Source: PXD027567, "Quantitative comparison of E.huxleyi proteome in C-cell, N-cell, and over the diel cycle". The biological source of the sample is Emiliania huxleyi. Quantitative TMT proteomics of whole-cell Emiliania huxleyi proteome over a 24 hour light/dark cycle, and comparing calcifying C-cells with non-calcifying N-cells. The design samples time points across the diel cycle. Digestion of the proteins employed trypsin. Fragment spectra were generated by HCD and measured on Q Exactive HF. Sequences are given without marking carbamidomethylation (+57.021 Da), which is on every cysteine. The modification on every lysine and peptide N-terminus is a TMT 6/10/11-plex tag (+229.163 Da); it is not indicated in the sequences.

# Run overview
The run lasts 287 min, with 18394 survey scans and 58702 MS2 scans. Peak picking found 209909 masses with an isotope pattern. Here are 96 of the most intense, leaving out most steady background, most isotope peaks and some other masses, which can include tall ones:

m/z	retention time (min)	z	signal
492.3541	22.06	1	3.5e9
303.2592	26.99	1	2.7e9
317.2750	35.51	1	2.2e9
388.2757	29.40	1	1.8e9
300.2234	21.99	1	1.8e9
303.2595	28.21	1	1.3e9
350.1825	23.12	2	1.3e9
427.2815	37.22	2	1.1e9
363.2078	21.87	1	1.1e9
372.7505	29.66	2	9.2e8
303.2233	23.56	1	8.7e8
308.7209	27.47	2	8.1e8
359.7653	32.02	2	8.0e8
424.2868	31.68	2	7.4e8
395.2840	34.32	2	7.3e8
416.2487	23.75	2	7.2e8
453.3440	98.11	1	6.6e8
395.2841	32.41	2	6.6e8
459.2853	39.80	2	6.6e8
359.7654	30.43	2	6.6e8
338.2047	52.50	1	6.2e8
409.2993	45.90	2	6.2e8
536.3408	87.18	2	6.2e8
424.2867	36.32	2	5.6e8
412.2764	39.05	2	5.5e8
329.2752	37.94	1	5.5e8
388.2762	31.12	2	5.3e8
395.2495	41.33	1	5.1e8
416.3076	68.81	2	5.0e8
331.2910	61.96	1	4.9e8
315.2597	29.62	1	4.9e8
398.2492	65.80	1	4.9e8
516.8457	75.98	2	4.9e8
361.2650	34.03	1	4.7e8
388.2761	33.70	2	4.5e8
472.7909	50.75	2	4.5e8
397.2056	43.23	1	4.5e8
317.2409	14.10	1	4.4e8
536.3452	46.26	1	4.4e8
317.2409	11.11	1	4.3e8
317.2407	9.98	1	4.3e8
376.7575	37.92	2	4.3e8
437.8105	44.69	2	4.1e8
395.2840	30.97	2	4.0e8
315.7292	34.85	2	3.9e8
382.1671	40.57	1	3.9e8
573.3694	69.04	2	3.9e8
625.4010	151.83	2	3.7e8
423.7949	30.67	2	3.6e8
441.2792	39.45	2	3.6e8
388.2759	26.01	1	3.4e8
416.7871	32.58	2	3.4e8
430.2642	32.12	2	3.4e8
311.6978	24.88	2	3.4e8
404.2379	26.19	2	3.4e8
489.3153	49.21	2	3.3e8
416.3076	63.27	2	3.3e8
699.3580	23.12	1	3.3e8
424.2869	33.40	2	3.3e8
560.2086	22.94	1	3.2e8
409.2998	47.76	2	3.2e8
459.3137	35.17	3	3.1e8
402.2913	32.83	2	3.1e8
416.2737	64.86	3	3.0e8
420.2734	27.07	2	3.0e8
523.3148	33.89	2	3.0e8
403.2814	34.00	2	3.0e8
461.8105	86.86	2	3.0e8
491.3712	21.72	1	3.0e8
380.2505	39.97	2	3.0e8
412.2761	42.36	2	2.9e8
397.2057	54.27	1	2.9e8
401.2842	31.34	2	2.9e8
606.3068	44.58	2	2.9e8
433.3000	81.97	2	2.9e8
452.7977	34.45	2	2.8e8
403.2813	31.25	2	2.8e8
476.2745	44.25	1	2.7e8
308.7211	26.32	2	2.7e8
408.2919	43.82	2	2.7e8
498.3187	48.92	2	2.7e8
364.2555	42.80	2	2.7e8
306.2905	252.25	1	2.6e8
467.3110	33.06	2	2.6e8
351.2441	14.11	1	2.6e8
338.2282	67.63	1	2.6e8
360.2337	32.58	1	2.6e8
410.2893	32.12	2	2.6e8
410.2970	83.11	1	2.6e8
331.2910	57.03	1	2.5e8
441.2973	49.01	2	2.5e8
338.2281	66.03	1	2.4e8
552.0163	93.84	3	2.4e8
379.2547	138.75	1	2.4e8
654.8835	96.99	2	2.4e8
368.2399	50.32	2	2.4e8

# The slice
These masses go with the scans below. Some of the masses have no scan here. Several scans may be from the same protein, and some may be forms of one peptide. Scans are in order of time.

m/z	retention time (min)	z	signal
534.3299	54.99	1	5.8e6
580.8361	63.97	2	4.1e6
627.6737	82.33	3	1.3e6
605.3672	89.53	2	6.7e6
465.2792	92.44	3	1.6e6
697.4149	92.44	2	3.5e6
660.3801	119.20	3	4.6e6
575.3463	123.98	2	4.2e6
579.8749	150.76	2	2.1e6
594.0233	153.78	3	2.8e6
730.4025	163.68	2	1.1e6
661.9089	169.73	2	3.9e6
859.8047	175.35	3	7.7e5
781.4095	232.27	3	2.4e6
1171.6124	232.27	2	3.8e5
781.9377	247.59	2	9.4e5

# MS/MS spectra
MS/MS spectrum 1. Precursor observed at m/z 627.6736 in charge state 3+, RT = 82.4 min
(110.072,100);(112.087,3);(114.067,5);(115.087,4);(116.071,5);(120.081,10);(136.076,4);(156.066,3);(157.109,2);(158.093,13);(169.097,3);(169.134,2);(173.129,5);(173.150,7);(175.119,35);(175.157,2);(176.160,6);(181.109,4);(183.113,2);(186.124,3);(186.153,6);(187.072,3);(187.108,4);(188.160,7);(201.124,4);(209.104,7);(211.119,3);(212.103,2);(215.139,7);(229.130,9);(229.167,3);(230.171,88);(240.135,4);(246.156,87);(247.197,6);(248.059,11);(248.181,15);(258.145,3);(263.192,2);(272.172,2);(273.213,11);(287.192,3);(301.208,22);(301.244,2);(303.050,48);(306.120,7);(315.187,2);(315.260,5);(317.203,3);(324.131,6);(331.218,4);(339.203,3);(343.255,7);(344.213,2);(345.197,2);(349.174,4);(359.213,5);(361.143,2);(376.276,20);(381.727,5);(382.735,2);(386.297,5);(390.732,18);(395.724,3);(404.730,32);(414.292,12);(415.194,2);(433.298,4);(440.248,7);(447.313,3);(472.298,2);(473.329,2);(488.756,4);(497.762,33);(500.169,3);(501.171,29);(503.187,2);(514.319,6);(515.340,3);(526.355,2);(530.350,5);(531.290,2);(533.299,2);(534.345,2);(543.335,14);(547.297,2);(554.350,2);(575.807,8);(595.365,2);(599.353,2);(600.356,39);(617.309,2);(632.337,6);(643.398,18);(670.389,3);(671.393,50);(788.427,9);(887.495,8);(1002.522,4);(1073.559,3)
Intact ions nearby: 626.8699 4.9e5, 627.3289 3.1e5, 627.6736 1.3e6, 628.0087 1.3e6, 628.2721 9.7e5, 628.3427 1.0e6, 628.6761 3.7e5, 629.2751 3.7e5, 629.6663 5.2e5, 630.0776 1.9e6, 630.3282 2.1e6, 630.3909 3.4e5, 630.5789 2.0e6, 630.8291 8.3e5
Candidate: AIEGAHADVGVTVADAR
Posterior probability: 99%
Interpreted peaks: 110.07 -> Imm-H; 230.17 -> whole tag; 246.16 -> y2; 671.39 -> b5; 600.36 -> b4; 175.12 -> y1; 497.76 -> b8++; 404.73 -> b6++; 301.21 -> b1; 643.40 -> a5; 543.34 -> b3; 158.09 -> y1-NH3; 414.29 -> b2; 273.21 -> a1; 788.43 -> y8; 229.13 -> y2-NH3; 575.81 -> b10++; 887.50 -> y9; 209.10 -> internal AH; 440.25 -> b7++; 324.13 -> internal HAD; 632.34 -> y6; 386.30 -> a2; 173.13 -> internal VT-CO; 488.76 -> b8-H2O++; 1002.52 -> y10; 201.12 -> internal VT; 181.11 -> internal AH-CO; 240.14 -> internal GVT-H2O; 112.09 -> Imm-R-NH3; 395.72 -> b6-H2O++; 187.07 -> internal EG; 258.15 -> internal GVT; 515.34 -> a3; 1073.56 -> y11; 157.11 -> y1-H2O; 547.30 -> b9++; 415.19 -> y4-NH3; 531.29 -> y5; 183.11 -> internal VT-H2O

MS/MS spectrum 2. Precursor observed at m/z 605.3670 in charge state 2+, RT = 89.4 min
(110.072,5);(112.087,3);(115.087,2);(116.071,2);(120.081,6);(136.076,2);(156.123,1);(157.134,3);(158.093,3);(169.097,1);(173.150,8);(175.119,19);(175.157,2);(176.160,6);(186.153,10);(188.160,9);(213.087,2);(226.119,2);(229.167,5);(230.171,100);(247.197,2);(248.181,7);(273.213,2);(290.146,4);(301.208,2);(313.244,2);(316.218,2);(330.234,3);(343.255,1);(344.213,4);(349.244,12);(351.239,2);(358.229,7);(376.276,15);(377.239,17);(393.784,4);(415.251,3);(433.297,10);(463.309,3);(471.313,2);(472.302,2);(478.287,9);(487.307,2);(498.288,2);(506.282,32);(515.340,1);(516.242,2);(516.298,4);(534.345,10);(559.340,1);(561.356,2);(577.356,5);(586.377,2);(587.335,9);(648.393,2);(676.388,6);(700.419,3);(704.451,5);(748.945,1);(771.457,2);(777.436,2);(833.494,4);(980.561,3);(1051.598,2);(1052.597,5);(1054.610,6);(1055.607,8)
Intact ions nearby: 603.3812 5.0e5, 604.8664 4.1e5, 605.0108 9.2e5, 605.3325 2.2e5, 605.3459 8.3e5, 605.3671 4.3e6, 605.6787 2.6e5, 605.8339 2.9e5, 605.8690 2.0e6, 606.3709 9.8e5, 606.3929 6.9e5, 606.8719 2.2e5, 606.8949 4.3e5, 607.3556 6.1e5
Candidate: FEVATGK
Posterior probability: 40%
Interpreted peaks: 230.17 -> whole tag; 506.28 -> b2; 377.24 -> b1; 376.28 -> y1; 349.24 -> a1; 433.30 -> y2; 534.35 -> y3; 478.29 -> a2; 587.34 -> b3-H2O; 120.08 -> Imm-F; 676.39 -> b4; 704.45 -> y5; 577.36 -> a3; 344.21 -> y5-NH3++; 833.49 -> y6; 777.44 -> b5; 648.39 -> a4

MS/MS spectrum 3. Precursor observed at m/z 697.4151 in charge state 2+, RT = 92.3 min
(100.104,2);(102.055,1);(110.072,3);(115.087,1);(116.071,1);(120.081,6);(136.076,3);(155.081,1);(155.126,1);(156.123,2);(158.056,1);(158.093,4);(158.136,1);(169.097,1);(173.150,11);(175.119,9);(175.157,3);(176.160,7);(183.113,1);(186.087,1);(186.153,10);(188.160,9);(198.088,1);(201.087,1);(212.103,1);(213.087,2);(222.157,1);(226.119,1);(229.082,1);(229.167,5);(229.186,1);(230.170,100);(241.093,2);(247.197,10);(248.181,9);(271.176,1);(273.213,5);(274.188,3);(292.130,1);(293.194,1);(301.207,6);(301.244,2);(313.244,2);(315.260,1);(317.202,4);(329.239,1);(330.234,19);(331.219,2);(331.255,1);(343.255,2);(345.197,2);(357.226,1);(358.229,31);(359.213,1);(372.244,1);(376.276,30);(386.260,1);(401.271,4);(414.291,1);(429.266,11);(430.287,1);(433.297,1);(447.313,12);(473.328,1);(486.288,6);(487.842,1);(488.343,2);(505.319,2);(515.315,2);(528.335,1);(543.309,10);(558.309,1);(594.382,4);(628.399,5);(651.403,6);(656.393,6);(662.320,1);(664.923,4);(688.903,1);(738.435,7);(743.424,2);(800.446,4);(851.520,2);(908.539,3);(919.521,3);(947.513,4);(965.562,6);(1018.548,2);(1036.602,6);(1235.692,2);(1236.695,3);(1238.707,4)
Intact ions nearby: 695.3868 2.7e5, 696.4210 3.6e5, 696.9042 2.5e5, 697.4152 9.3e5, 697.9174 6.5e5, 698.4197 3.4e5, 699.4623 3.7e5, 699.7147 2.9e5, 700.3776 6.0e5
Candidate: QAGGLSGFAK
Posterior probability: 99%
Interpreted peaks: 230.17 -> whole tag; 358.23 -> b1; 376.28 -> y1; 330.23 -> a1; 447.31 -> y2; 429.27 -> b2; 543.31 -> b4; 738.44 -> y5; 651.40 -> y4; 120.08 -> Imm-F; 1036.60 -> y9; 486.29 -> b3; 965.56 -> y8; 656.39 -> b5; 628.40 -> a5; 401.27 -> a2; 947.51 -> b8; 594.38 -> y3; 800.45 -> b7; 919.52 -> a8; 908.54 -> y7; 743.42 -> b6; 1018.55 -> b9; 515.32 -> a4; 851.52 -> y6; 688.90 -> prec-NH3++; 430.29 -> y2-NH3; 292.13 -> internal SGF; 186.09 -> internal AGG

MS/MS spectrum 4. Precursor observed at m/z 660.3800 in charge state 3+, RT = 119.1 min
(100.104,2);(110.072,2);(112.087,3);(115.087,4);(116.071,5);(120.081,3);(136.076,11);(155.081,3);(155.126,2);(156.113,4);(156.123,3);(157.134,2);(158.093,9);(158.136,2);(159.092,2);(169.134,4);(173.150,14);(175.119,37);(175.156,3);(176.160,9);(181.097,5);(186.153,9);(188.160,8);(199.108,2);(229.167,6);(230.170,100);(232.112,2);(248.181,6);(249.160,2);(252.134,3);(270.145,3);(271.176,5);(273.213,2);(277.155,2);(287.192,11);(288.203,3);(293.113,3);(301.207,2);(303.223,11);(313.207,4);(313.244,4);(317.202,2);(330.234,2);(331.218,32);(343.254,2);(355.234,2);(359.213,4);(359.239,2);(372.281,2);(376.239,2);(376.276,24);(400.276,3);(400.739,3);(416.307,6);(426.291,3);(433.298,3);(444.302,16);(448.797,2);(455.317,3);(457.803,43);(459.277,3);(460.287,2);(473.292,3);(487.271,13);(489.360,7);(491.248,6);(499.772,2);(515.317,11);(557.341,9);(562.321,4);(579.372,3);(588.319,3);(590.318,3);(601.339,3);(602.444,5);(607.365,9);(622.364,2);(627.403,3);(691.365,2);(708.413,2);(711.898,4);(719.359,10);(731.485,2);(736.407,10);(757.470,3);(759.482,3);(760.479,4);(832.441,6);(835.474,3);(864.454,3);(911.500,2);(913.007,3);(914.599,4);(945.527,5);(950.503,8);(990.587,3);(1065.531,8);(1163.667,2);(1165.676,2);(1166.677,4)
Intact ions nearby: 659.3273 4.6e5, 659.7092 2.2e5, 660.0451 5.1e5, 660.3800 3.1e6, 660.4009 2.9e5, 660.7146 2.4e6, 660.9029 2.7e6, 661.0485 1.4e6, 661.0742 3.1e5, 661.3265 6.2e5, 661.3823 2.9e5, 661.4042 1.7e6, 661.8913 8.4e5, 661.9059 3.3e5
Candidate: TIYEVDDKPTALR
Posterior probability: 99%
Interpreted peaks: 230.17 -> whole tag; 457.80 -> y6++; 175.12 -> y1; 331.22 -> b1; 444.30 -> b2; 136.08 -> Imm-Y; 303.22 -> a1; 515.32 -> y7++; 736.41 -> b4; 607.37 -> b3; 557.34 -> y5; 158.09 -> y1-NH3; 1065.53 -> b7; 950.50 -> b6; 416.31 -> a2; 271.18 -> y2-NH3; 711.90 -> b8++; 914.60 -> y6; 627.40 -> internal KPTA; 288.20 -> y2; 426.29 -> b2-H2O; 579.37 -> a3; 252.13 -> internal PTA-H2O; 835.47 -> b5; 112.09 -> Imm-R-NH3; 588.32 -> internal DDK; 270.15 -> internal PTA; 622.36 -> y9++; 359.24 -> y3; 448.80 -> y6-H2O++; 708.41 -> a4; 460.29 -> y4

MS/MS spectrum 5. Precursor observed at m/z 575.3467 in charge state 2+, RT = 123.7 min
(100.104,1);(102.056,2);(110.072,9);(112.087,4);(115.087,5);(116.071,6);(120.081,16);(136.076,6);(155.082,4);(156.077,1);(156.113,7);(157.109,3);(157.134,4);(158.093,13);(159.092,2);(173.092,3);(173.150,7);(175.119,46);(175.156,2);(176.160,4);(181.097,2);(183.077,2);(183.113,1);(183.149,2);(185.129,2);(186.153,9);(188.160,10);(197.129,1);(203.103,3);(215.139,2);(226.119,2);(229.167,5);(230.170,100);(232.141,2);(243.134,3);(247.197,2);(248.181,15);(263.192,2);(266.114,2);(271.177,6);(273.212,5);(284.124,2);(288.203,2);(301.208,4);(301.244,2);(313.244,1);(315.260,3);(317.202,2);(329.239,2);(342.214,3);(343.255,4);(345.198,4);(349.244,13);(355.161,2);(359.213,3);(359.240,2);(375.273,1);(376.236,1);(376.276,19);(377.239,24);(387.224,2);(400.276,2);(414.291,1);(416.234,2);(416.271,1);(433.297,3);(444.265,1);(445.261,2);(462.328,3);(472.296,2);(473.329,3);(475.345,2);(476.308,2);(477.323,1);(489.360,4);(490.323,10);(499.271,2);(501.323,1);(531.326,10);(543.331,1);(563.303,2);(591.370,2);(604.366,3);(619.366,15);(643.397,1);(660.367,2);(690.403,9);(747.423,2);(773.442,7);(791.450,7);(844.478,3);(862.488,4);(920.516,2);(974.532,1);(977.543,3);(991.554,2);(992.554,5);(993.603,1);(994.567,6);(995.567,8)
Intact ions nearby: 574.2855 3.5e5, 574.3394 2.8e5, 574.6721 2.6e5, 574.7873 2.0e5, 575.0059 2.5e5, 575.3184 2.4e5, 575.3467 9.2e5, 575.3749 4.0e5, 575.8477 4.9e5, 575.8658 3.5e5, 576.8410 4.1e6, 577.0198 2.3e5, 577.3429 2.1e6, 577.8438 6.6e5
Candidate: FIEATALR
Posterior probability: 99%
Interpreted peaks: 230.17 -> whole tag; 175.12 -> y1; 377.24 -> b1; 120.08 -> Imm-F; 619.37 -> b3; 158.09 -> y1-NH3; 349.24 -> a1; 531.33 -> y5; 490.32 -> b2; 690.40 -> b4; 791.45 -> b5; 271.18 -> y2-NH3; 112.09 -> Imm-R-NH3; 862.49 -> b6; 462.33 -> a2; 844.48 -> b6-H2O; 342.21 -> y3-NH3; 157.11 -> y1-H2O; 288.20 -> y2; 660.37 -> y6; 359.24 -> y3; 102.06 -> Imm-E; 591.37 -> a3

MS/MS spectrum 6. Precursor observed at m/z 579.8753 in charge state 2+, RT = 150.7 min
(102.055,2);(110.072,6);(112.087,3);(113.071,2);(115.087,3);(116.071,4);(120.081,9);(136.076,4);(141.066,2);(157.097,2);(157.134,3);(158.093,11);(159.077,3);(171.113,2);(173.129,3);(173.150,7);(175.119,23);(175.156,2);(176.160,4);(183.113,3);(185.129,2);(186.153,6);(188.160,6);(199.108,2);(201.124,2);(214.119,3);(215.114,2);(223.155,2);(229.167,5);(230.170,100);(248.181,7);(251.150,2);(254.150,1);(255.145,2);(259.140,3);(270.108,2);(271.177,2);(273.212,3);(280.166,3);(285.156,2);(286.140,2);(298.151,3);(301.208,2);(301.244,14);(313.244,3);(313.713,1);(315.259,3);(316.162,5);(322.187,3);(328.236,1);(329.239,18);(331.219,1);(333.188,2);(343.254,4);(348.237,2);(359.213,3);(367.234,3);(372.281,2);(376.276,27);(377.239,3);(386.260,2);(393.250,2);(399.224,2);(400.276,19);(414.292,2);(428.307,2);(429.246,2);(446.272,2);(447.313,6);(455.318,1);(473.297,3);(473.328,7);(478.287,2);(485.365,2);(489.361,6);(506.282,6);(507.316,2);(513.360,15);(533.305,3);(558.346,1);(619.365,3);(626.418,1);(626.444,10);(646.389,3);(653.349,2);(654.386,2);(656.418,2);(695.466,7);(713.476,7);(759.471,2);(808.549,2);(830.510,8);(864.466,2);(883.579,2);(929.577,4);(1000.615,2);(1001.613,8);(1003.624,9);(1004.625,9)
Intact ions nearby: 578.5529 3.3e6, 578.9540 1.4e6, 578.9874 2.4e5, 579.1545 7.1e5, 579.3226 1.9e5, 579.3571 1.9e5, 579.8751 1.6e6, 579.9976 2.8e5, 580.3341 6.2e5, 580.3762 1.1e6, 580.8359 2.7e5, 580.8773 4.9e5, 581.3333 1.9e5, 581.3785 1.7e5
Candidate: VAILSLGTR
Posterior probability: 99%
Interpreted peaks: 230.17 -> whole tag; 175.12 -> y1; 400.28 -> b2; 329.24 -> b1; 513.36 -> b3; 301.24 -> a1; 158.09 -> y1-NH3; 626.44 -> b4; 830.51 -> y8; 713.48 -> b5; 695.47 -> b5-H2O; 316.16 -> y3-NH3; 112.09 -> Imm-R-NH3; 259.14 -> y2-NH3; 646.39 -> y6; 533.31 -> y5; 429.25 -> y4-NH3; 333.19 -> y3; 883.58 -> b7; 759.47 -> y7; 372.28 -> a2; 485.37 -> a3; 446.27 -> y4; 808.55 -> b6-H2O

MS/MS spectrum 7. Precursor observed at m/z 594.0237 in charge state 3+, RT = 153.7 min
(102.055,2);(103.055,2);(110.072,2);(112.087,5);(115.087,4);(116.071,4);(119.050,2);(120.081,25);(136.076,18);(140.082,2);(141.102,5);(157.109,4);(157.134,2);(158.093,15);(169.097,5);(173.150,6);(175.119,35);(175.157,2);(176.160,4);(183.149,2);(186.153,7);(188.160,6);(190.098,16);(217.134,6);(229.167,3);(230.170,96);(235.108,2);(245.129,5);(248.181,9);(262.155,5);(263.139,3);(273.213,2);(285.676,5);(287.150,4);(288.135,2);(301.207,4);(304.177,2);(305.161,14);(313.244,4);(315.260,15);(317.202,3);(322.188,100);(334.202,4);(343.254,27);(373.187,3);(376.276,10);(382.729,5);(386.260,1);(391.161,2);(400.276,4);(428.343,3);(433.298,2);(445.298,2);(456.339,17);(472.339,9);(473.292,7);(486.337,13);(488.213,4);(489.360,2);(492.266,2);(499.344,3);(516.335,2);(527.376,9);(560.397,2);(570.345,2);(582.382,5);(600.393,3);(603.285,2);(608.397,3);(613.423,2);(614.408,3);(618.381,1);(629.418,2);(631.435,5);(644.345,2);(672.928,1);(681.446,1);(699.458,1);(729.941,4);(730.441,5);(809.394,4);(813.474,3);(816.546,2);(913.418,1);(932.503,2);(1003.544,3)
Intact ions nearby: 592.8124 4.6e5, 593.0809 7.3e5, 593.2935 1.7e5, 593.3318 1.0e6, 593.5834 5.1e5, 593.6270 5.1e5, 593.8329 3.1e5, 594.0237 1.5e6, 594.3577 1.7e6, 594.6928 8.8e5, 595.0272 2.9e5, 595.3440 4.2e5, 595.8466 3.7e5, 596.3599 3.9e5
Candidate: LIASKPFQDFR
Posterior probability: 99%
Interpreted peaks: 322.19 -> y2; 230.17 -> whole tag; 175.12 -> y1; 343.25 -> b1; 120.08 -> Imm-F; 456.34 -> b2; 158.09 -> y1-NH3; 315.26 -> a1; 305.16 -> y2-NH3; 486.34 -> b5++; 527.38 -> b3; 217.13 -> internal PF-CO; 112.09 -> Imm-R-NH3; 245.13 -> internal PF; 730.44 -> internal KPFQ; 729.94 -> b9++; 809.39 -> y6; 157.11 -> y1-H2O; 488.21 -> internal PFQD; 428.34 -> a2; 614.41 -> b4; 608.40 -> b7++; 373.19 -> internal PFQ; 445.30 -> internal SK; 391.16 -> internal FQD; 516.34 -> internal ASK; 304.18 -> y2-H2O; 629.42 -> internal IASK

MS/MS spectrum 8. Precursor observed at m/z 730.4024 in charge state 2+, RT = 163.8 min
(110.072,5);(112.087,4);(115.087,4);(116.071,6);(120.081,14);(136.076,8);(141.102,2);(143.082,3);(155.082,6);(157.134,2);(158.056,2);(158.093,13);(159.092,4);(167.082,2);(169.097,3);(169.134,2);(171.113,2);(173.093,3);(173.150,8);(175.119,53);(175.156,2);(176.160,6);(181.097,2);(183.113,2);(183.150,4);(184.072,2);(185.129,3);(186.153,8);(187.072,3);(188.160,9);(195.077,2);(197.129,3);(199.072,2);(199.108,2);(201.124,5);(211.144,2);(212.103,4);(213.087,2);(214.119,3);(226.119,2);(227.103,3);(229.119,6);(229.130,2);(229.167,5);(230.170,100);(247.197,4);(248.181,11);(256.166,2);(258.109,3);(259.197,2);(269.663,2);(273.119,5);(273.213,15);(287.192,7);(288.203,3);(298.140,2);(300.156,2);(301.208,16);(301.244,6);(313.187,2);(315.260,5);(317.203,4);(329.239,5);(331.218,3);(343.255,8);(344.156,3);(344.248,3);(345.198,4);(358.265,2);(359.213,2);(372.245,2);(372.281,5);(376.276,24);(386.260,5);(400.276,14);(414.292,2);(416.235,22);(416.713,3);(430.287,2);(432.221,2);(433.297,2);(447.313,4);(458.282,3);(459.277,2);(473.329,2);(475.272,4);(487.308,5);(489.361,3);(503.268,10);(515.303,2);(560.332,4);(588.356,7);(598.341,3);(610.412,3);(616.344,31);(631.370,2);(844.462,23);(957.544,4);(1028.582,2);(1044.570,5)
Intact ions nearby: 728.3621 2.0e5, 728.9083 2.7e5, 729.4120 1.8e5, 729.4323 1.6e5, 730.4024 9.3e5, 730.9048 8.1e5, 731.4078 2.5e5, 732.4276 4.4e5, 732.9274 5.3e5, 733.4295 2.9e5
Candidate: ADSLIDLAAADR
Posterior probability: 99%
Interpreted peaks: 230.17 -> whole tag; 175.12 -> y1; 844.46 -> b6; 416.24 -> b2; 301.21 -> b1; 273.21 -> a1; 158.09 -> y1-NH3; 503.27 -> b3; 1044.57 -> y10; 273.12 -> y2-NH3; 475.27 -> a3; 112.09 -> Imm-R-NH3; 957.54 -> b7; 598.34 -> b4-H2O; 344.16 -> y3-NH3; 214.12 -> internal AAA; 258.11 -> internal AAD; 300.16 -> internal DLA; 432.22 -> y4; 1028.58 -> b8; 256.17 -> internal LAA

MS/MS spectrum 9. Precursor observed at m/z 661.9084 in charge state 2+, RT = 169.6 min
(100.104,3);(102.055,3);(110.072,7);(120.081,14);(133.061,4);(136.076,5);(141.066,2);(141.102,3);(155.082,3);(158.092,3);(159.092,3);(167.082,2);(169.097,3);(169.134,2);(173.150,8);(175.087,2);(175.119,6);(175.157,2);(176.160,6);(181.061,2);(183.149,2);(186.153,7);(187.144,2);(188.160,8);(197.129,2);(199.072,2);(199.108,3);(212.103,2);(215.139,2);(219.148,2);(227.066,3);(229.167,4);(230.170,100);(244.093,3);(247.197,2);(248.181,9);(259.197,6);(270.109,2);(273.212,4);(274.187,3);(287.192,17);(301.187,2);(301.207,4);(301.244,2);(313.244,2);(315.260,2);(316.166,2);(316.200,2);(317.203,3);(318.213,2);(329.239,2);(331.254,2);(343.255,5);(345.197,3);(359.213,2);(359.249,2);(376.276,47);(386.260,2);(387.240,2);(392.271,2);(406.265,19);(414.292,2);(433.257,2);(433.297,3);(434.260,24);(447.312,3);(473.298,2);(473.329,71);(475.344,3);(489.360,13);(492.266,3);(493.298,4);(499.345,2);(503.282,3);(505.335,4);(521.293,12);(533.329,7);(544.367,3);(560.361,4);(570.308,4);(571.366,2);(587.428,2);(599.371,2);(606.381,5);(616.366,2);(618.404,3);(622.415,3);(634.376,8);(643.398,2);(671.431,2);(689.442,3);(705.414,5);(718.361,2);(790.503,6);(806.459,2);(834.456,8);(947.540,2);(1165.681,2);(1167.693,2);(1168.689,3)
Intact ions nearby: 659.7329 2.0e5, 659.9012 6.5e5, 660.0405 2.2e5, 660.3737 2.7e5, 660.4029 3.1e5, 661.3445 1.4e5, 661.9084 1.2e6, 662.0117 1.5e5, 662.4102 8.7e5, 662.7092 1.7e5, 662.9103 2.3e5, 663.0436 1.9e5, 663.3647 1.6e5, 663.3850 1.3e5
Candidate: GFSLAELK
Posterior probability: 99%
Interpreted peaks: 230.17 -> whole tag; 376.28 -> y1; 434.26 -> b2; 406.27 -> a2; 287.19 -> b1; 120.08 -> Imm-F; 489.36 -> y2; 521.29 -> b3; 834.46 -> b6; 634.38 -> b4; 259.20 -> a1; 606.38 -> a4; 705.41 -> b5; 493.30 -> a3; 618.40 -> y3; 689.44 -> y4; 102.06 -> Imm-E; 503.28 -> b3-H2O; 947.54 -> b7; 806.46 -> a6; 616.37 -> b4-H2O; 671.43 -> y4-H2O; 359.25 -> y1-NH3

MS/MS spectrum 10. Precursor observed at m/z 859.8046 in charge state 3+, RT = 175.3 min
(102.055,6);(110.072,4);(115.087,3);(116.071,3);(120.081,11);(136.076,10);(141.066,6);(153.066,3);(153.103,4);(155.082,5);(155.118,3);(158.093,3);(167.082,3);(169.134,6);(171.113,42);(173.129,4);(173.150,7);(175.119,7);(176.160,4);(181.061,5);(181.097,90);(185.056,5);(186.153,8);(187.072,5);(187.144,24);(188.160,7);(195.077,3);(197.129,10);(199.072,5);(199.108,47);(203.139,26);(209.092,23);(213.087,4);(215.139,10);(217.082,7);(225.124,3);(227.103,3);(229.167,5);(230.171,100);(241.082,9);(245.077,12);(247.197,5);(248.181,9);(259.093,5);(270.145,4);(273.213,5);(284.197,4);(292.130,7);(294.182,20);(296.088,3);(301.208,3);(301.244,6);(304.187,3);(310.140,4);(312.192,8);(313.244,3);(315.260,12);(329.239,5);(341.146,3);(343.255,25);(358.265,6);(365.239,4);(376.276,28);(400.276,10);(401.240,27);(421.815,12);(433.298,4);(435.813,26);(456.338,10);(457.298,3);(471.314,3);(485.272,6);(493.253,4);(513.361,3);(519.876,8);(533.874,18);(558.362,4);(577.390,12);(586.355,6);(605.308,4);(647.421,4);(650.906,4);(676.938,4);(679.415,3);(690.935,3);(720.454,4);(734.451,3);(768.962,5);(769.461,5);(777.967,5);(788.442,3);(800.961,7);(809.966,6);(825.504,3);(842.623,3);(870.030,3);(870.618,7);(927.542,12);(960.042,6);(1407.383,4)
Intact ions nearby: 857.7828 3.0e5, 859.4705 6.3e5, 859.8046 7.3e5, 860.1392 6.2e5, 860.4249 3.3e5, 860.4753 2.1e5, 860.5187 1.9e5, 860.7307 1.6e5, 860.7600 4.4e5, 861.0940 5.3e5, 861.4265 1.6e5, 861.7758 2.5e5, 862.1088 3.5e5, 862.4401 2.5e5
Candidate: LLGKPVSM[+15.9949]GSSSLADEEPTIA as its M+1 isotope
Posterior probability: 99%
Interpreted peaks: 230.17 -> whole tag; 401.24 -> y4; 435.81 -> b4++; 203.14 -> y2; 343.26 -> b1; 533.87 -> b6++; 315.26 -> a1; 577.39 -> b7++; 456.34 -> b2; 870.62 -> b4; 800.96 -> b12-H2O++; 809.97 -> b12++; 102.06 -> Imm-E; 650.91 -> b8++; 842.62 -> a4; 304.19 -> y3; 513.36 -> b3; 679.42 -> b9++

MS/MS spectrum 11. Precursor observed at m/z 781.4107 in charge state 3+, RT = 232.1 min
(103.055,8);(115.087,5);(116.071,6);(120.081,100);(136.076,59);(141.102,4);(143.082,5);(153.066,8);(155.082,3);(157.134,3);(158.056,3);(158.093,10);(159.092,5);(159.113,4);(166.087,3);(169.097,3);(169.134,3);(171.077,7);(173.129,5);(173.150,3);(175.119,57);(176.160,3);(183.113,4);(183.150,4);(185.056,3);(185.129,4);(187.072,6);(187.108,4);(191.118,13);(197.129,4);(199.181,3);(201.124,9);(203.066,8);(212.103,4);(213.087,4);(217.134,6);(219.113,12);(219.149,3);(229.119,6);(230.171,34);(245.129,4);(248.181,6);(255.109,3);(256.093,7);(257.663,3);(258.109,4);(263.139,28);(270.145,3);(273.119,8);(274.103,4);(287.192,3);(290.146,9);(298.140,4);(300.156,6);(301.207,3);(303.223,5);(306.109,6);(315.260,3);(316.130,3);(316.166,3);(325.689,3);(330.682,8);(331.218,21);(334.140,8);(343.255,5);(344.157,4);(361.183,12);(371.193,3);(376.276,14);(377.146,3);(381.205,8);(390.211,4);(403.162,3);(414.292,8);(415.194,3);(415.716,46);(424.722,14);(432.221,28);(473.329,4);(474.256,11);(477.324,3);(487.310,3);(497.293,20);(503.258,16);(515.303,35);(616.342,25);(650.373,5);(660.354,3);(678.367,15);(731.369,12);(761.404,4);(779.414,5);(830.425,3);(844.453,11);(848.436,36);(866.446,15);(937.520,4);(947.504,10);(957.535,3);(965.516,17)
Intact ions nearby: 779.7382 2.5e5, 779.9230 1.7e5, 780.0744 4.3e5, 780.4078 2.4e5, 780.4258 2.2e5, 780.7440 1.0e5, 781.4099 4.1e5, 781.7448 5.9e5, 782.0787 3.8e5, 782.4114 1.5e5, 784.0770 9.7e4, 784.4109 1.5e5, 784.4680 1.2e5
Candidate: TPSYTSVFADSLIDLAAADR
Posterior probability: 99%
Interpreted peaks: 120.08 -> Imm-F; 136.08 -> Imm-Y; 175.12 -> y1; 848.44 -> b6-H2O; 515.30 -> b3; 230.17 -> whole tag; 432.22 -> y4; 616.34 -> y6; 331.22 -> b1; 497.29 -> b3-H2O; 965.52 -> b7; 503.26 -> y5; 866.45 -> b6; 678.37 -> b4; 191.12 -> internal FA-CO; 219.11 -> internal FA; 731.37 -> y7; 361.18 -> y3; 844.45 -> y8; 158.09 -> y1-NH3; 947.50 -> b7-H2O; 201.12 -> internal SL; 290.15 -> y2; 203.07 -> internal DS; 273.12 -> y2-NH3; 334.14 -> internal FAD; 256.09 -> internal ADS-H2O; 229.12 -> internal ID; 300.16 -> internal DLA; 187.07 -> internal AD; 115.09 -> internal AA-CO; 779.41 -> b5; 650.37 -> a4; 143.08 -> internal AA; 303.22 -> a1; 173.13 -> internal SL-CO; 761.40 -> b5-H2O; 159.11 -> internal SV-CO; 344.16 -> y3-NH3; 185.13 -> internal LA; 183.11 -> internal SL-H2O; 187.11 -> internal SV; 274.10 -> internal ADS; 258.11 -> internal AAD; 937.52 -> a7; 157.13 -> internal LA-CO; 487.31 -> a3; 415.19 -> y4-NH3; 371.19 -> internal DLAA; 169.10 -> internal SV-H2O; 957.54 -> y9; 660.35 -> b4-H2O; 185.06 -> internal DS-H2O

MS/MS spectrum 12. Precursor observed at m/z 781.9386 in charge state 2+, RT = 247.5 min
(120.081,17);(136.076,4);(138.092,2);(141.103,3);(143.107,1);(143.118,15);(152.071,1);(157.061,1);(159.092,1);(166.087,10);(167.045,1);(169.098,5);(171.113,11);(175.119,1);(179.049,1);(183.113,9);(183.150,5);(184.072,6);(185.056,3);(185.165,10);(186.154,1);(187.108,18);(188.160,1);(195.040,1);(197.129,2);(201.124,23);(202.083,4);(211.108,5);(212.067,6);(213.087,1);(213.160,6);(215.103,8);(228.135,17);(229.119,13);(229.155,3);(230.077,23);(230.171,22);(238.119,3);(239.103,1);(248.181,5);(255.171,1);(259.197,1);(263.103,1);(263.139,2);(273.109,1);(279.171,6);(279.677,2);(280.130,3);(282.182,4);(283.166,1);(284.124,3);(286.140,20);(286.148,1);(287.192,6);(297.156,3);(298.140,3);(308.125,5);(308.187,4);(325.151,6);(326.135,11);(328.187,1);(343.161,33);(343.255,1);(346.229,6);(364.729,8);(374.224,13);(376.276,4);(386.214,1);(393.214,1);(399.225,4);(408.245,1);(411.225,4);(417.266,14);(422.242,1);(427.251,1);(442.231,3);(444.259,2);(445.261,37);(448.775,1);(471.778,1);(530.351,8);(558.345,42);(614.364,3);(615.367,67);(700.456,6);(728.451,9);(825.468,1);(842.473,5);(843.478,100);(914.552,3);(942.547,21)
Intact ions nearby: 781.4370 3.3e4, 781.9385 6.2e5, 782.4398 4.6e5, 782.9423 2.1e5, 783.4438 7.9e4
Candidate: GSALGLDVLNDLF
Posterior probability: 99%
Interpreted peaks: 843.48 -> b7; 615.37 -> b5; 558.35 -> b4; 445.26 -> b3; 343.16 -> internal LND; 230.08 -> internal ND; 201.12 -> internal LD-CO; 230.17 -> whole tag; 942.55 -> b8; 286.14 -> internal GLD; 187.11 -> internal DV-CO; 120.08 -> Imm-F; 228.14 -> internal LN; 143.12 -> internal LG-CO; 417.27 -> a3; 374.22 -> b2; 229.12 -> internal LD; 171.11 -> internal LG; 185.17 -> internal VL-CO; 166.09 -> y1; 728.45 -> b6; 215.10 -> internal DV; 530.35 -> a4; 213.16 -> internal VL; 279.17 -> y2; 346.23 -> a2; 700.46 -> a6; 287.19 -> b1; 202.08 -> internal ND-CO; 399.23 -> internal LGLD; 442.23 -> internal DVLN; 914.55 -> a8; 427.25 -> b3-H2O; 259.20 -> a1; 825.47 -> b7-H2O; 328.19 -> internal LDV

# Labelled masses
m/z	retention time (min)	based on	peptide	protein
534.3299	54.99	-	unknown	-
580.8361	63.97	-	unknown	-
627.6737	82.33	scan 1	AIEGAHADVGVTVADAR	1-deoxy-D-xylulose-5-phosphate synthase (R1FR78)
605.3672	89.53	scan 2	FEVATGK (only a guess)	1-deoxy-D-xylulose-5-phosphate synthase (R1FR78), if the peptide is right
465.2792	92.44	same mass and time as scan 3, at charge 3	QAGGLSGFAK	1-deoxy-D-xylulose-5-phosphate synthase (R1FR78)
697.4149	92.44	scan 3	QAGGLSGFAK	1-deoxy-D-xylulose-5-phosphate synthase (R1FR78)
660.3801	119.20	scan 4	TIYEVDDKPTALR	1-deoxy-D-xylulose-5-phosphate synthase (R1FR78)
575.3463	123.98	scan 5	FIEATALR	1-deoxy-D-xylulose-5-phosphate synthase (R1FR78)
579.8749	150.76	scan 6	VAILSLGTR	1-deoxy-D-xylulose-5-phosphate synthase (R1FR78)
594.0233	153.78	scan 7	LIASKPFQDFR	1-deoxy-D-xylulose-5-phosphate synthase (R1FR78)
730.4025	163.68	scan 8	ADSLIDLAAADR	1-deoxy-D-xylulose-5-phosphate synthase (R1FR78)
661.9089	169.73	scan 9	GFSLAELK	1-deoxy-D-xylulose-5-phosphate synthase (R1FR78)
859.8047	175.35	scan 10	LLGKPVSM[+15.9949]GSSSLADEEPTIA as its M+1 isotope	1-deoxy-D-xylulose-5-phosphate synthase (R1FR78)
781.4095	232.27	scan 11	TPSYTSVFADSLIDLAAADR	1-deoxy-D-xylulose-5-phosphate synthase (R1FR78)
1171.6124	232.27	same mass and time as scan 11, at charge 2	TPSYTSVFADSLIDLAAADR	1-deoxy-D-xylulose-5-phosphate synthase (R1FR78)
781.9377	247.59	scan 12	GSALGLDVLNDLF	1-deoxy-D-xylulose-5-phosphate synthase (R1FR78)

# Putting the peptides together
- Scans 1, 3, 4, 5, 6, 7, 8, 9, 10, 11 and 12: 11 peptides of 1-deoxy-D-xylulose-5-phosphate synthase (EMIHUDRAFT_440786, R1FR78). These scans cover residues 61-68, 139-148, 250-260, 372-391, 517-529, 533-545, 578-586, 596-612 and 692-720 of its 720 residues. Scan 2 may belong here too.